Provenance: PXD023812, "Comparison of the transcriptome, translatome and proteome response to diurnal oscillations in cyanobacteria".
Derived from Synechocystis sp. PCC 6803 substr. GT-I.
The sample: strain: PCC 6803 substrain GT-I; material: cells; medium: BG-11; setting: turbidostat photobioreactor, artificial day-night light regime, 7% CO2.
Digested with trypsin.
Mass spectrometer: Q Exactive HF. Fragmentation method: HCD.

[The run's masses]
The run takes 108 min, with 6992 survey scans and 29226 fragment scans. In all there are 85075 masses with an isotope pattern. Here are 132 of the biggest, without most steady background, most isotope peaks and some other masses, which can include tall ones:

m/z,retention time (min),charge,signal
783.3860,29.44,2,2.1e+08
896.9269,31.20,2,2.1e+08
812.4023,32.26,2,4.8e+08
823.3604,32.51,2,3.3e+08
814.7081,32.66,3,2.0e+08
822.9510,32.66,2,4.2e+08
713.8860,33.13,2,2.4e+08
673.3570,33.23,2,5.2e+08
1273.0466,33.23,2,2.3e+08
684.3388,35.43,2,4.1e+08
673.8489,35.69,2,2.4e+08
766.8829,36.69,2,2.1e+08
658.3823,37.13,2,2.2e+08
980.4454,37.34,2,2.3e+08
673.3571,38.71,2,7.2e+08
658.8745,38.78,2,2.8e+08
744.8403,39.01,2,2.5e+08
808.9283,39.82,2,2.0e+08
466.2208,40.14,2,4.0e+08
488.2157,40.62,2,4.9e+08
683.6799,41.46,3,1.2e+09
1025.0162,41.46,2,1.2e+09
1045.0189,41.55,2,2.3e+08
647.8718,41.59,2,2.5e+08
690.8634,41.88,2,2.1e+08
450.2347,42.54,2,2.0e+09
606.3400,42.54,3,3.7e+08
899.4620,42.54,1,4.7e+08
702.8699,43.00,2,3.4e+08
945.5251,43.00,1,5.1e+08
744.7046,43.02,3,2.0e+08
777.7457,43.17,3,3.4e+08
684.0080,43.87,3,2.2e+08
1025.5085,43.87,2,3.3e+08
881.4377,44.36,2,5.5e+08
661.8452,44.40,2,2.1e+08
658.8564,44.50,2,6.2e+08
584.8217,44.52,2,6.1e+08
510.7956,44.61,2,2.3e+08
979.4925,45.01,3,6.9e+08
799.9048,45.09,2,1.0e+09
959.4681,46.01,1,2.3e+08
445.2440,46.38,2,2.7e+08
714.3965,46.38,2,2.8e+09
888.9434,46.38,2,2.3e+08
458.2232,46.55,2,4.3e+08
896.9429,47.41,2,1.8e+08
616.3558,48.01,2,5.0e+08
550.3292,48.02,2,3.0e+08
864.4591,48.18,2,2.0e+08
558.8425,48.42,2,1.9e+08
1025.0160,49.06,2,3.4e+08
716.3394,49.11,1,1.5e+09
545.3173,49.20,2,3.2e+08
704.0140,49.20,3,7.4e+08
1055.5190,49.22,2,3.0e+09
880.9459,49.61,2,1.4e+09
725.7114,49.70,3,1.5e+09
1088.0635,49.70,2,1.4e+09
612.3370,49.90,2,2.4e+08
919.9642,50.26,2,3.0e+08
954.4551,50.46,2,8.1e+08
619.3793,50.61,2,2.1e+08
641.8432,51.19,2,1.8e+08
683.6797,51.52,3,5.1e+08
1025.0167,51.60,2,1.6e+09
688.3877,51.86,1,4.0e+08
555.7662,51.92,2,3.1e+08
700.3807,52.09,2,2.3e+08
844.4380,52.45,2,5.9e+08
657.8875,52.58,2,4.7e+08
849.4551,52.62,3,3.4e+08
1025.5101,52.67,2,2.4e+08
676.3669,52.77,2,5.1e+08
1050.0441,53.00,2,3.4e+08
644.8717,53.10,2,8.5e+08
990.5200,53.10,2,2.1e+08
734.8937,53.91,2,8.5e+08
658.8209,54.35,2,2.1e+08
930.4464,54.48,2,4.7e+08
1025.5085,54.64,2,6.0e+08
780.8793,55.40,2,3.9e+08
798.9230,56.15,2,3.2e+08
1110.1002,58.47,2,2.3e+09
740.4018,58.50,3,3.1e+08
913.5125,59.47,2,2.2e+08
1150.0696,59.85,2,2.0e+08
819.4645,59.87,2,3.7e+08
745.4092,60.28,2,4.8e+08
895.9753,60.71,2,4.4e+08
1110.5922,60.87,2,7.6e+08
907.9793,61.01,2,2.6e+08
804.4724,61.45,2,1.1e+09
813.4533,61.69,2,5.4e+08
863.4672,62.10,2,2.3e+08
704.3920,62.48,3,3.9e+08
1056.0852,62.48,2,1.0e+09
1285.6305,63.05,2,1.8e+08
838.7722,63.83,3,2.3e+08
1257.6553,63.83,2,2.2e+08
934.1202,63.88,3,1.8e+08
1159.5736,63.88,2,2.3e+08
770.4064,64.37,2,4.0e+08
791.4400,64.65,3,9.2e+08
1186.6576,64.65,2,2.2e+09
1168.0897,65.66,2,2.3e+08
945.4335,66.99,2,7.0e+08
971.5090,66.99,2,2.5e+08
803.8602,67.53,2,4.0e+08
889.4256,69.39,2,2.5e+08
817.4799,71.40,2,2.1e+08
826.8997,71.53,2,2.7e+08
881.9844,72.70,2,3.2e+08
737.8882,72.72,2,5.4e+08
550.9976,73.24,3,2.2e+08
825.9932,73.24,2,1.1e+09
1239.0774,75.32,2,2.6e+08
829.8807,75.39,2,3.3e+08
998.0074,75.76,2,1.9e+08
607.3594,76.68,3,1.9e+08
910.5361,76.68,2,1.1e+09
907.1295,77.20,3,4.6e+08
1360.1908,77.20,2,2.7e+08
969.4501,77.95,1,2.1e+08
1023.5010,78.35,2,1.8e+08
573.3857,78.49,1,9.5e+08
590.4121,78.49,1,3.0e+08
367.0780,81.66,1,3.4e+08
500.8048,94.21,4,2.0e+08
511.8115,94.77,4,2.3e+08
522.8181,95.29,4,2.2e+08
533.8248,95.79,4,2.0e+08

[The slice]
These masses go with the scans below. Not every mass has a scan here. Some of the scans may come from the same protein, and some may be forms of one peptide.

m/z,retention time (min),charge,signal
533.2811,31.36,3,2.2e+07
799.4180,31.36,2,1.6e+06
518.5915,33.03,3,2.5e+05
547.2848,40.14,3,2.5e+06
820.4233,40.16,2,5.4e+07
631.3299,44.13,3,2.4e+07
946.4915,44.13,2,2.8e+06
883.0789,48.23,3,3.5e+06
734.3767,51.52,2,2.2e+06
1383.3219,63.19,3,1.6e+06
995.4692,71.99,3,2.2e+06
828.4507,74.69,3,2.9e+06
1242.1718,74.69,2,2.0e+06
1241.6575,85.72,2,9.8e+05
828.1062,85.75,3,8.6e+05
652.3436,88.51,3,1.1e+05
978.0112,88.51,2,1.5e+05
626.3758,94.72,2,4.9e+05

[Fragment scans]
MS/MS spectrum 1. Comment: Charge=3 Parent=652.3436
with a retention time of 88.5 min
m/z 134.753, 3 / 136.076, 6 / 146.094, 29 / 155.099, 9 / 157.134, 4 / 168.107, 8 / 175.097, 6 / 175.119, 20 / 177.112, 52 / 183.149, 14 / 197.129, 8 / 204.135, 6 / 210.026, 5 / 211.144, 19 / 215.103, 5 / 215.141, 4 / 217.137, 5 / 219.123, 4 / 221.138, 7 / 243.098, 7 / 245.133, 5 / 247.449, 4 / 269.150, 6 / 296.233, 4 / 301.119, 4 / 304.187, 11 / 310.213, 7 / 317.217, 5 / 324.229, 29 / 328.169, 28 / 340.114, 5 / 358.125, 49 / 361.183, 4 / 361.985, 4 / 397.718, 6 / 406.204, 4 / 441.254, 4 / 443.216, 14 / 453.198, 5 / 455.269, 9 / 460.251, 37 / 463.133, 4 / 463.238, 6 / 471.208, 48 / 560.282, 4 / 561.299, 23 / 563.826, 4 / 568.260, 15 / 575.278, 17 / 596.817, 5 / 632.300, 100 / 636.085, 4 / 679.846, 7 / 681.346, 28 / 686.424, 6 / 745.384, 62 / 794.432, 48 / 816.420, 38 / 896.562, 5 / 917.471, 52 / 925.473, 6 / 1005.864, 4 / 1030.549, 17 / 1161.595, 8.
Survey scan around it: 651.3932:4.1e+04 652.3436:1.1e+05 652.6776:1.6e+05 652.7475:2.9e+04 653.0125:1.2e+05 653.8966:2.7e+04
Peptide matches:
  (+26)-ESDIPIIMLTALGDVADR (fairly confident, 90%)
Assigned peaks: 175.12 [y1], 361.18 [y3], 460.25 [y4], 575.28 [y5], 632.30 [y6], 745.38 [y7], 816.42 [y8], 917.47 [y9], 1030.55 [y10], 1161.60 [y11], 243.10 [b2], 358.13 [b3], 471.21 [b4], 568.26 [b5], 681.35 [b6], 794.43 [b7], 925.47 [b8], 340.11 [b3-H2O], 453.20 [b4-H2O], 215.10 [a2], 443.22 [a4], 183.15 [internal IP-CO], 211.14 [internal IP], 217.14 [internal IM-CO], 245.13 [internal IM], 324.23 [internal IPI], 455.27 [internal PIIM]

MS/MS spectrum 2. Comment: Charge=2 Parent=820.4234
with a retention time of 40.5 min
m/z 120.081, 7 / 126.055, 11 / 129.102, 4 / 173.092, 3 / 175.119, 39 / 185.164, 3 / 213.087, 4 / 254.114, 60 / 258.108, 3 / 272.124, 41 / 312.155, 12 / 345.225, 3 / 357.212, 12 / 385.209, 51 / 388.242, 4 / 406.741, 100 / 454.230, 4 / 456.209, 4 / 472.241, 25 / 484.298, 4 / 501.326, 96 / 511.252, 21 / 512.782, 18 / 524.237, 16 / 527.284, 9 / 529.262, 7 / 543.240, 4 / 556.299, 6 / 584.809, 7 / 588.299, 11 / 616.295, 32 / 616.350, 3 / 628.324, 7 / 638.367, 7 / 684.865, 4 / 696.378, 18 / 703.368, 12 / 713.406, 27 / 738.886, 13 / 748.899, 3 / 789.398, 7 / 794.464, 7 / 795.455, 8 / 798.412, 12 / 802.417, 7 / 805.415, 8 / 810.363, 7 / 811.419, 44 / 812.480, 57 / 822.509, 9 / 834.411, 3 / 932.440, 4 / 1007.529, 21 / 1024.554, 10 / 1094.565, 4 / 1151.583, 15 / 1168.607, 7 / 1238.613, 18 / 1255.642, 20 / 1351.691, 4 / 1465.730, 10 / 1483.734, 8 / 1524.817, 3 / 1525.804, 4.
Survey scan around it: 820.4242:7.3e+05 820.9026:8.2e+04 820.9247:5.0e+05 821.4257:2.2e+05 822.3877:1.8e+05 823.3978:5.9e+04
Peptide matches:
  (ac)-TQISGSPDVPDLGRR (confident, 99%)
Assigned peaks: 175.12 [y1], 388.24 [y3], 501.33 [y4], 616.35 [y5], 713.41 [y6], 812.48 [y7], 406.74 [y7++], 1024.55 [y9], 512.78 [y9++], 556.30 [y10++], 1168.61 [y11], 584.81 [y11++], 1255.64 [y12], 628.32 [y12++], 684.87 [y13++], 748.90 [y14++], 272.12 [b2], 385.21 [b3], 472.24 [b4], 529.26 [b5], 616.30 [b6], 1465.73 [b14], 484.30 [y4-NH3], 696.38 [y6-NH3], 794.46 [y7-H2O], 795.46 [y7-NH3], 1007.53 [y9-NH3], 1094.57 [y10-NH3], 1151.58 [y11-NH3], 1238.61 [y12-NH3], 1351.69 [y13-NH3], 254.11 [b2-H2O], 454.23 [b4-H2O], 511.25 [b5-H2O], 810.36 [b8-H2O], 357.21 [a3], 588.30 [a6], 811.42 [precursor-H2O++], 213.09 [internal PD], 312.16 [internal PDV], 524.24 [internal PDVPD]

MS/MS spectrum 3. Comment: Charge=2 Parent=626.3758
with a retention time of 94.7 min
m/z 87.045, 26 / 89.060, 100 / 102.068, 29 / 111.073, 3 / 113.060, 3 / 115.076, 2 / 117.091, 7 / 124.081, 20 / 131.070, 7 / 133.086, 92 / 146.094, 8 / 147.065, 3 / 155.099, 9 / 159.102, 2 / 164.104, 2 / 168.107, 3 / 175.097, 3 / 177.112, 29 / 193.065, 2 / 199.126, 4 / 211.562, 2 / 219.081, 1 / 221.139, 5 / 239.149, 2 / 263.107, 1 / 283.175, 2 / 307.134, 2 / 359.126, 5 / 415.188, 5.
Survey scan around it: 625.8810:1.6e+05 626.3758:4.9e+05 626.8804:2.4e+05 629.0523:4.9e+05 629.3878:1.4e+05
Peptide matches: not identified

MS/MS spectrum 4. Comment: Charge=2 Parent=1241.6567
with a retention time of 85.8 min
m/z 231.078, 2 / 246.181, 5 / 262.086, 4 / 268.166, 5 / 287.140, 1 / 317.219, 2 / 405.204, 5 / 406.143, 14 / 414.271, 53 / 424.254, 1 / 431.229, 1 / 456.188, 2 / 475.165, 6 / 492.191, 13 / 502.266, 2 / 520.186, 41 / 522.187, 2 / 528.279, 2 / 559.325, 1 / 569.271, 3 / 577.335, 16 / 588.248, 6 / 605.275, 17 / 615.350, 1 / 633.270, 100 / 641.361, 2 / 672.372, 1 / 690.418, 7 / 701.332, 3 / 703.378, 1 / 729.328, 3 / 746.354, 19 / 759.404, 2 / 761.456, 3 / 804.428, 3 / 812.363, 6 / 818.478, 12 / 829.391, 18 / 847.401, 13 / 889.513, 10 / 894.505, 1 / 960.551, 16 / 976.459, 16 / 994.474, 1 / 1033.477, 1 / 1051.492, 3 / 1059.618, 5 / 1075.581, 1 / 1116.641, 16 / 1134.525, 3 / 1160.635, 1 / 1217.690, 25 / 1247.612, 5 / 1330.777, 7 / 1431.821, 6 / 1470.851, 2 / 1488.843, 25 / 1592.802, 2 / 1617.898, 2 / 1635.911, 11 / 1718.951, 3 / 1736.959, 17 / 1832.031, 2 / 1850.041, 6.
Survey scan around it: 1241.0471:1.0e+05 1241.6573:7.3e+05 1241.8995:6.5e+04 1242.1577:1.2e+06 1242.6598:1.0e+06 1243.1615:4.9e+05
Peptide matches:
  (pyro)-QFM(ox)NLLTFGTITGVAAGALYPAVK (confident, 99%)
Assigned peaks: 246.18 [y2], 317.22 [y3], 414.27 [y4], 577.34 [y5], 690.42 [y6], 761.46 [y7], 818.48 [y8], 889.51 [y9], 960.55 [y10], 1059.62 [y11], 1116.64 [y12], 1217.69 [y13], 1330.78 [y14], 1431.82 [y15], 1488.84 [y16], 1635.91 [y17], 1736.96 [y18], 1850.04 [y19], 406.14 [b3], 520.19 [b4], 633.27 [b5], 746.35 [b6], 847.40 [b7], 994.47 [b8], 1051.49 [b9], 1617.90 [y17-H2O], 1718.95 [y18-H2O], 1832.03 [y19-H2O], 456.19 [b4-CH4SO], 569.27 [b5-CH4SO], 729.33 [b6-NH3], 829.39 [b7-H2O], 976.46 [b8-H2O], 1033.48 [b9-H2O], 1134.53 [b10-H2O], 1247.61 [b11-H2O], 492.19 [a4], 605.28 [a5], 262.09 [internal M(ox)N], 268.17 [internal PAV], 431.23 [internal YPAV]

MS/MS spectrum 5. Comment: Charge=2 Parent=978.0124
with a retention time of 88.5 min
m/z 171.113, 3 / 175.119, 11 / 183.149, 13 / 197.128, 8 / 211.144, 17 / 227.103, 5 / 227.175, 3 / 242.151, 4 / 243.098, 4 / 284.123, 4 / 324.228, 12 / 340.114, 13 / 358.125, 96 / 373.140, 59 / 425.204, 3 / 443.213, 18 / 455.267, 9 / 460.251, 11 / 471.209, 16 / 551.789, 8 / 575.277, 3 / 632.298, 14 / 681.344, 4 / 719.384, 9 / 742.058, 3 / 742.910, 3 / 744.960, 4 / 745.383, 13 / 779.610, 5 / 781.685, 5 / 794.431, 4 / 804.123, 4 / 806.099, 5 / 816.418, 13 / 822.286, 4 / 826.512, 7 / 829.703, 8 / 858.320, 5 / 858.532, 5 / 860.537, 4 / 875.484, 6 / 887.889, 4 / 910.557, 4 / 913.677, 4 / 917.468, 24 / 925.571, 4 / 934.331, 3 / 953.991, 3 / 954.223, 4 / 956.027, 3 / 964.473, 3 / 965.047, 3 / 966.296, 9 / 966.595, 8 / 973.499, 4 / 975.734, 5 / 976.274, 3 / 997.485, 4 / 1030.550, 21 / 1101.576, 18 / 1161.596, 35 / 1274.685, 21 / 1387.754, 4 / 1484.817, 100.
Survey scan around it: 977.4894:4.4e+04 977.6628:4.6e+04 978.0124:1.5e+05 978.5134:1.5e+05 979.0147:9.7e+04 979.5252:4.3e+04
Same neutral mass as scan 1, at another charge and at about the same time. Shared peaks include that scan's y4, y5, y6, y7, y8, y9, y10 and y11.
Peptide matches:
  (+26)-ESDIPIIMLTALGDVADR (fairly confident, 90%)
Assigned peaks: 175.12 [y1], 460.25 [y4], 575.28 [y5], 632.30 [y6], 745.38 [y7], 816.42 [y8], 917.47 [y9], 1030.55 [y10], 1161.60 [y11], 1274.69 [y12], 1387.75 [y13], 1484.82 [y14], 742.91 [y14++], 243.10 [b2], 358.13 [b3], 471.21 [b4], 681.34 [b6], 794.43 [b7], 340.11 [b3-H2O], 443.21 [a4], 171.11 [internal LG], 183.15 [internal IP-CO], 211.14 [internal IP], 227.18 [internal II], 242.15 [internal ALG], 324.23 [internal IPI], 455.27 [internal PIIM]

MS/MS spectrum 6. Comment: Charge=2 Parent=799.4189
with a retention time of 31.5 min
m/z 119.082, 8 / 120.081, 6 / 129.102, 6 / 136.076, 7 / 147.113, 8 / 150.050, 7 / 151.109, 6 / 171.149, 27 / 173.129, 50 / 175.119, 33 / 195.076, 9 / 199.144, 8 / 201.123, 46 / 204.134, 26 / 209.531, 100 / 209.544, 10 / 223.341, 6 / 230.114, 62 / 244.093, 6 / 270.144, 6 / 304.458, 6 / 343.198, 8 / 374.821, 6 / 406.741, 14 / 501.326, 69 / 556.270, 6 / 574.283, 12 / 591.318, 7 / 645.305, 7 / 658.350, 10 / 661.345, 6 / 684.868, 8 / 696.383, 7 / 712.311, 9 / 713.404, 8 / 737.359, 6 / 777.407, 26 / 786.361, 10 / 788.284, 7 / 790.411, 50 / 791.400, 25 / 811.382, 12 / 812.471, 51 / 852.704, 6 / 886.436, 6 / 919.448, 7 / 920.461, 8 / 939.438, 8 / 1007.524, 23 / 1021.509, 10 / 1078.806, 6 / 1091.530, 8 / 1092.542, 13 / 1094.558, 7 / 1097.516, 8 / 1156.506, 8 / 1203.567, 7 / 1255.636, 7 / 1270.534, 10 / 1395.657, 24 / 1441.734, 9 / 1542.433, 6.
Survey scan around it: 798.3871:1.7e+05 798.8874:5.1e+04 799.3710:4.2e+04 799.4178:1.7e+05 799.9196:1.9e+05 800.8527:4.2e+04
Relative to scan 2, this peptide measures about 42.01 Da lighter. Recurring here: that scan's y1, y4, y6, y7, y7++, y12 and y13++. Shifted by that mass: scan 2's b2 to 230.11, b3 to 343.20, b6 to 574.28.
Peptide matches:
  TQISGSPDVPDLGRR (confident, 99%)
Assigned peaks: 175.12 [y1], 501.33 [y4], 713.40 [y6], 812.47 [y7], 406.74 [y7++], 1255.64 [y12], 684.87 [y13++], 230.11 [b2], 343.20 [b3], 574.28 [b6], 786.36 [b8], 1097.52 [b11], 696.38 [y6-NH3], 1007.52 [y9-NH3], 1094.56 [y10-NH3], 556.27 [b6-H2O], 790.41 [precursor-H2O++]

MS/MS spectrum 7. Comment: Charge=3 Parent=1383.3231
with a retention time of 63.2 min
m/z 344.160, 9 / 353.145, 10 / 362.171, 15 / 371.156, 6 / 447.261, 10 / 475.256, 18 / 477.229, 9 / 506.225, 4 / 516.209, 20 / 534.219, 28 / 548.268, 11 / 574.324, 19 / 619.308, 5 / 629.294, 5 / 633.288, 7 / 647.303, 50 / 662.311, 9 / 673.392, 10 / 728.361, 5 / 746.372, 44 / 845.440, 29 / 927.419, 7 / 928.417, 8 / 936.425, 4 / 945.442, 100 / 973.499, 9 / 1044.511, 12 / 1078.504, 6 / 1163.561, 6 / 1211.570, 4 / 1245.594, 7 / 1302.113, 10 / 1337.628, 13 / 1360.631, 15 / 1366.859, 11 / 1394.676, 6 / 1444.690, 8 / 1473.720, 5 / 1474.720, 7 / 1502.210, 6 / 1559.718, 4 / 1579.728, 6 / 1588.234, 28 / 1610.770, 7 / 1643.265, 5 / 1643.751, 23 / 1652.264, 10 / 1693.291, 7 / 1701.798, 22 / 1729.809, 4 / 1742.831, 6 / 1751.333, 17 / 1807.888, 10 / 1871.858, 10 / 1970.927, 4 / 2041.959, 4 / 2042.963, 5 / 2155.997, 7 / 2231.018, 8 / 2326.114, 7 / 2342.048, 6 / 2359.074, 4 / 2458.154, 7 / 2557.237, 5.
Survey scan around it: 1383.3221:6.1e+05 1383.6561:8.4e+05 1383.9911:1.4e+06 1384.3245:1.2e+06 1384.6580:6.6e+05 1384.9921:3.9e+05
Peptide matches:
  GDPTYIVVQGDDTIANYGINAVC(cam)THLGC(cam)VVPWNASENK (confident, 99%)
Assigned peaks: 477.23 [y4], 548.27 [y5], 662.31 [y6], 945.44 [y8], 1044.51 [y9], 1360.63 [y12], 1473.72 [y13], 1610.77 [y14], 1871.86 [y16], 936.43 [y16++], 1970.93 [y17], 2041.96 [y18], 2156.00 [y19], 1078.50 [y19++], 2326.11 [y21], 1163.56 [y21++], 1302.11 [y23++], 1337.63 [y24++], 1444.69 [y26++], 1502.21 [y27++], 1559.72 [y28++], 1588.23 [y29++], 1652.26 [y30++], 1701.80 [y31++], 1751.33 [y32++], 1807.89 [y33++], 371.16 [b4], 534.22 [b5], 647.30 [b6], 746.37 [b7], 845.44 [b8], 973.50 [b9], 1474.72 [b14], 1394.68 [b26++], 928.42 [y8-NH3], 1579.73 [y29-NH3++], 1643.27 [y30-H2O++], 1643.75 [y30-NH3++], 1693.29 [y31-NH3++], 1742.83 [y32-NH3++], 353.15 [b4-H2O], 516.21 [b5-H2O], 629.29 [b6-H2O], 728.36 [b7-H2O], 506.23 [a5], 619.31 [a6], 344.16 [internal PTY-H2O], 362.17 [internal PTY], 475.26 [internal PTYI], 574.32 [internal PTYIV], 673.39 [internal PTYIVV], 2042.96 [y18 isotope]

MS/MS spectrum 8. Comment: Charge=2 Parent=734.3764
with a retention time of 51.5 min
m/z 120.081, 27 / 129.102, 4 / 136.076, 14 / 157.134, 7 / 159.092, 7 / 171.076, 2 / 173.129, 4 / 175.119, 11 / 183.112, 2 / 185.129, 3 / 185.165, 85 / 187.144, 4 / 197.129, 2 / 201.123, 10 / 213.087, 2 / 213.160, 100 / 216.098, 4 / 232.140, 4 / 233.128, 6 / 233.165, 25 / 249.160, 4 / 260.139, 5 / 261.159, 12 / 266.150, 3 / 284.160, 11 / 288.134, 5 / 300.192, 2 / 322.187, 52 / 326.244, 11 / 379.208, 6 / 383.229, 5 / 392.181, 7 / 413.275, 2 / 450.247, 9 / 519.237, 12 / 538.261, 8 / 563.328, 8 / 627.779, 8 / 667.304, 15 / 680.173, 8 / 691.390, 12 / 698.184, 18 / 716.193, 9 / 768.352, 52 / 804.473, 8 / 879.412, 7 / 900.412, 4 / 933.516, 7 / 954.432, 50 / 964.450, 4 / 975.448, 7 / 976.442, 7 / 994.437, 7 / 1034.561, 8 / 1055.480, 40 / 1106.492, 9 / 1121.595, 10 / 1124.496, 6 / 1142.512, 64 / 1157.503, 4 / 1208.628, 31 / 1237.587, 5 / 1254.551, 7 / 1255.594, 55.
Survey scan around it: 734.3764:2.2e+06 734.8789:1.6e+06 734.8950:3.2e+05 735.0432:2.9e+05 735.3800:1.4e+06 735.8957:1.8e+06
Peptide matches:
  LVLSTWTETDFR (confident, 99%)
Assigned peaks: 175.12 [y1], 322.19 [y2], 538.26 [y4], 667.30 [y5], 768.35 [y6], 954.43 [y7], 1055.48 [y8], 1142.51 [y9], 1255.59 [y10], 213.16 [b2], 326.24 [b3], 413.28 [b4], 519.24 [y8-H2O++], 1124.50 [y9-H2O], 1237.59 [y10-H2O], 185.17 [a2], 173.13 [internal LS-CO], 183.11 [internal LS-H2O], 201.12 [internal LS], 260.14 [internal TW-CO], 288.13 [internal TW], 300.19 [internal VLS], 120.08 [Imm-F], 159.09 [Imm-W]

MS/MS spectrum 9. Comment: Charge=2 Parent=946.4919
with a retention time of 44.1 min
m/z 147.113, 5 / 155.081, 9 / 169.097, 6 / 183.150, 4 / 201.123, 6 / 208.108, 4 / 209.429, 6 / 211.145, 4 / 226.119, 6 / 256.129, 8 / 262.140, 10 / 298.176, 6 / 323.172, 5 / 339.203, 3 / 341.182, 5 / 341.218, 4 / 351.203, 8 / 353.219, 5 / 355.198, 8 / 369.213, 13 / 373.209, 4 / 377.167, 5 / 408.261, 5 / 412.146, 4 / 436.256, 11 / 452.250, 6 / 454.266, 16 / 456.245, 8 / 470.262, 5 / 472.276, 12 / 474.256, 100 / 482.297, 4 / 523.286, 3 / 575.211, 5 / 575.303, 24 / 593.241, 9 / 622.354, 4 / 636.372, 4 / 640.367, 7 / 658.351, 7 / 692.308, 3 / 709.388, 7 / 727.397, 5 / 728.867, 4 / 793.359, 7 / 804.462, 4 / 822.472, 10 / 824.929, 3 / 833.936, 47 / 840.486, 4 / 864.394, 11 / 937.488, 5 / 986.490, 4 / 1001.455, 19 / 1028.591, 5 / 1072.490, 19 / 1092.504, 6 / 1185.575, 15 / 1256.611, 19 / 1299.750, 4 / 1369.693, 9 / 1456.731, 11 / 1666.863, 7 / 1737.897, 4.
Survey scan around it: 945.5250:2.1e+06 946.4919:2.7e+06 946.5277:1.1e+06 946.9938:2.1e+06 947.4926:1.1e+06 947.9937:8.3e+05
Peptide matches:
  GPAPLSLALAHATVTDDDK (confident, 99%)
Assigned peaks: 147.11 [y1], 262.14 [y2], 377.17 [y3], 593.24 [y5], 692.31 [y6], 793.36 [y7], 864.39 [y8], 1001.46 [y9], 1072.49 [y10], 1185.58 [y11], 1256.61 [y12], 1369.69 [y13], 1456.73 [y14], 728.87 [y14++], 1666.86 [y16], 833.94 [y16++], 1737.90 [y17], 155.08 [b2], 226.12 [b3], 323.17 [b4], 436.26 [b5], 523.29 [b6], 636.37 [b7], 1028.59 [b11], 1299.75 [b14], 824.93 [y16-H2O++], 208.11 [b3-H2O], 408.26 [a5], 937.49 [precursor-H2O++], 169.10 [internal PA], 183.15 [internal PL-CO], 201.12 [internal LS], 211.15 [internal PL], 298.18 [internal PLS], 369.21 [internal APLS], 373.21 [internal ATVT], 482.30 [internal PLSLA]

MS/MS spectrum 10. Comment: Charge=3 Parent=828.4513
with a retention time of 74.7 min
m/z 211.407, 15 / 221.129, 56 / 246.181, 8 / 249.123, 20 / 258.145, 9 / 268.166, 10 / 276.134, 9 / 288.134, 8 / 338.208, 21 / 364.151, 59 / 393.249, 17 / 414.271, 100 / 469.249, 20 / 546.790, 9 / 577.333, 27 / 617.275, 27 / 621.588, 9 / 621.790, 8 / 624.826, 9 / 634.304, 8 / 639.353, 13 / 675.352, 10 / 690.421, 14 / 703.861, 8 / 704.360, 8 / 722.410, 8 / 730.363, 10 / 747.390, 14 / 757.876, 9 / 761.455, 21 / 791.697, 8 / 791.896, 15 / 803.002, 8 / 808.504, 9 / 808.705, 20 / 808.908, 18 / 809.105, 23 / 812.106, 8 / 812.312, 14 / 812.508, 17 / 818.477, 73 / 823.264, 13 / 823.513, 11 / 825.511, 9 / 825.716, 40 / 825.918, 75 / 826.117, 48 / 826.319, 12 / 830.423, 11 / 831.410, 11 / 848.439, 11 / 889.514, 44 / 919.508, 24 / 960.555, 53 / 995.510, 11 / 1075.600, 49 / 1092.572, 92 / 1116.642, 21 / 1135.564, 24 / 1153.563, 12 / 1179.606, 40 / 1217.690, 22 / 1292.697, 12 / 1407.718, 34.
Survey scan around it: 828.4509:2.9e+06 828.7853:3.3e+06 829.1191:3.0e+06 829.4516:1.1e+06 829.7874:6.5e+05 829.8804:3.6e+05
Relative to scan 4, this peptide measures about 1.03 Da heavier. The peaks in common include scan 4's y5, y6, y7, y8, y9, y10, y12 and y13. Moved by the same mass: that scan's b5 to 634.30, b6 to 747.39, b7 to 848.44, b8 to 995.51.
Peptide matches:
  QFMNLLTFGTITGVAAGALYPAVK (confident, 99%)
Assigned peaks: 246.18 [y2], 414.27 [y4], 577.33 [y5], 690.42 [y6], 761.46 [y7], 818.48 [y8], 889.51 [y9], 960.56 [y10], 1116.64 [y12], 1217.69 [y13], 276.13 [b2], 634.30 [b5], 747.39 [b6], 848.44 [b7], 995.51 [b8], 1153.56 [b10], 617.28 [b5-NH3], 730.36 [b6-NH3], 830.42 [b7-H2O], 831.41 [b7-NH3], 1135.56 [b10-H2O], 258.15 [internal TGV], 268.17 [internal PAV]

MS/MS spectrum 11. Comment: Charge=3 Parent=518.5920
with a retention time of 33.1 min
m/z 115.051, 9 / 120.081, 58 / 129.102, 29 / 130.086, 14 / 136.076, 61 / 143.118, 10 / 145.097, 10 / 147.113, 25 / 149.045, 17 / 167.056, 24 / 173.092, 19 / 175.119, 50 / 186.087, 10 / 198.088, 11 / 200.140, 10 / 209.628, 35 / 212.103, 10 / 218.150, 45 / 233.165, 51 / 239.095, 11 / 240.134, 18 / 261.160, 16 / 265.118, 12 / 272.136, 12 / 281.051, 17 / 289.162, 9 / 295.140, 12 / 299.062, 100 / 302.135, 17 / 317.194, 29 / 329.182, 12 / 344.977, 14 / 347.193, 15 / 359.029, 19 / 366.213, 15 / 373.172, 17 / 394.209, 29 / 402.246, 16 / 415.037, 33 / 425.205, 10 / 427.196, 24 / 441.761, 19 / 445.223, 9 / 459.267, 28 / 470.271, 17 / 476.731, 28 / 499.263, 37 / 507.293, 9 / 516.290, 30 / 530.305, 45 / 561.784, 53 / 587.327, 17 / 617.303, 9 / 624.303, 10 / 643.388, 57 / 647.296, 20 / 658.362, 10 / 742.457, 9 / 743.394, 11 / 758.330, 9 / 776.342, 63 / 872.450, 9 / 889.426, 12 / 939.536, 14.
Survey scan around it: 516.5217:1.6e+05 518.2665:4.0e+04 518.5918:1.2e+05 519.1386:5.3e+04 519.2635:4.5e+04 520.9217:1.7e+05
Peptide matches: unassigned

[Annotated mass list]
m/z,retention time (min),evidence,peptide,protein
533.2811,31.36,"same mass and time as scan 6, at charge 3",TQISGSPDVPDLGRR,petC2
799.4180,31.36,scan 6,TQISGSPDVPDLGRR,petC2
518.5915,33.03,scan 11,unassigned,-
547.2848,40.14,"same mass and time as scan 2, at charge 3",(ac)-TQISGSPDVPDLGRR,petC2
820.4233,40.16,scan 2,(ac)-TQISGSPDVPDLGRR,petC2
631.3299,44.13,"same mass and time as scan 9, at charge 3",GPAPLSLALAHATVTDDDK,petC2
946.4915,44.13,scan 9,GPAPLSLALAHATVTDDDK,petC2
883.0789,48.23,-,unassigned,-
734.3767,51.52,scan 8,LVLSTWTETDFR,petC2
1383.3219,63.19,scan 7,GDPTYIVVQGDDTIANYGINAVC(cam)THLGC(cam)VVPWNASENK,petC2
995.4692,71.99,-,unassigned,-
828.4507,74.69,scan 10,QFMNLLTFGTITGVAAGALYPAVK,petC2
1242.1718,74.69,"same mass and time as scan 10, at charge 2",QFMNLLTFGTITGVAAGALYPAVK,petC2
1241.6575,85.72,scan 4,(pyro)-QFM(ox)NLLTFGTITGVAAGALYPAVK,petC2
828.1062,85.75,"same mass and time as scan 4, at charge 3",(pyro)-QFM(ox)NLLTFGTITGVAAGALYPAVK,petC2
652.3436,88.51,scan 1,(+26)-ESDIPIIMLTALGDVADR,Probable transcriptional regulator ycf27 (P74314)
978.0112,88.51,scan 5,(+26)-ESDIPIIMLTALGDVADR,Probable transcriptional regulator ycf27 (P74314)
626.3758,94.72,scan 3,unassigned,-

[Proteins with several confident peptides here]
- Scans 2, 4, 6, 7, 8, 9 and 10: 5 peptides of Cytochrome b6-f complex iron-sulfur subunit 2 (petC2, P26290). These scans cover residues 2-40, 86-123 and 142-172 of its 180 residues.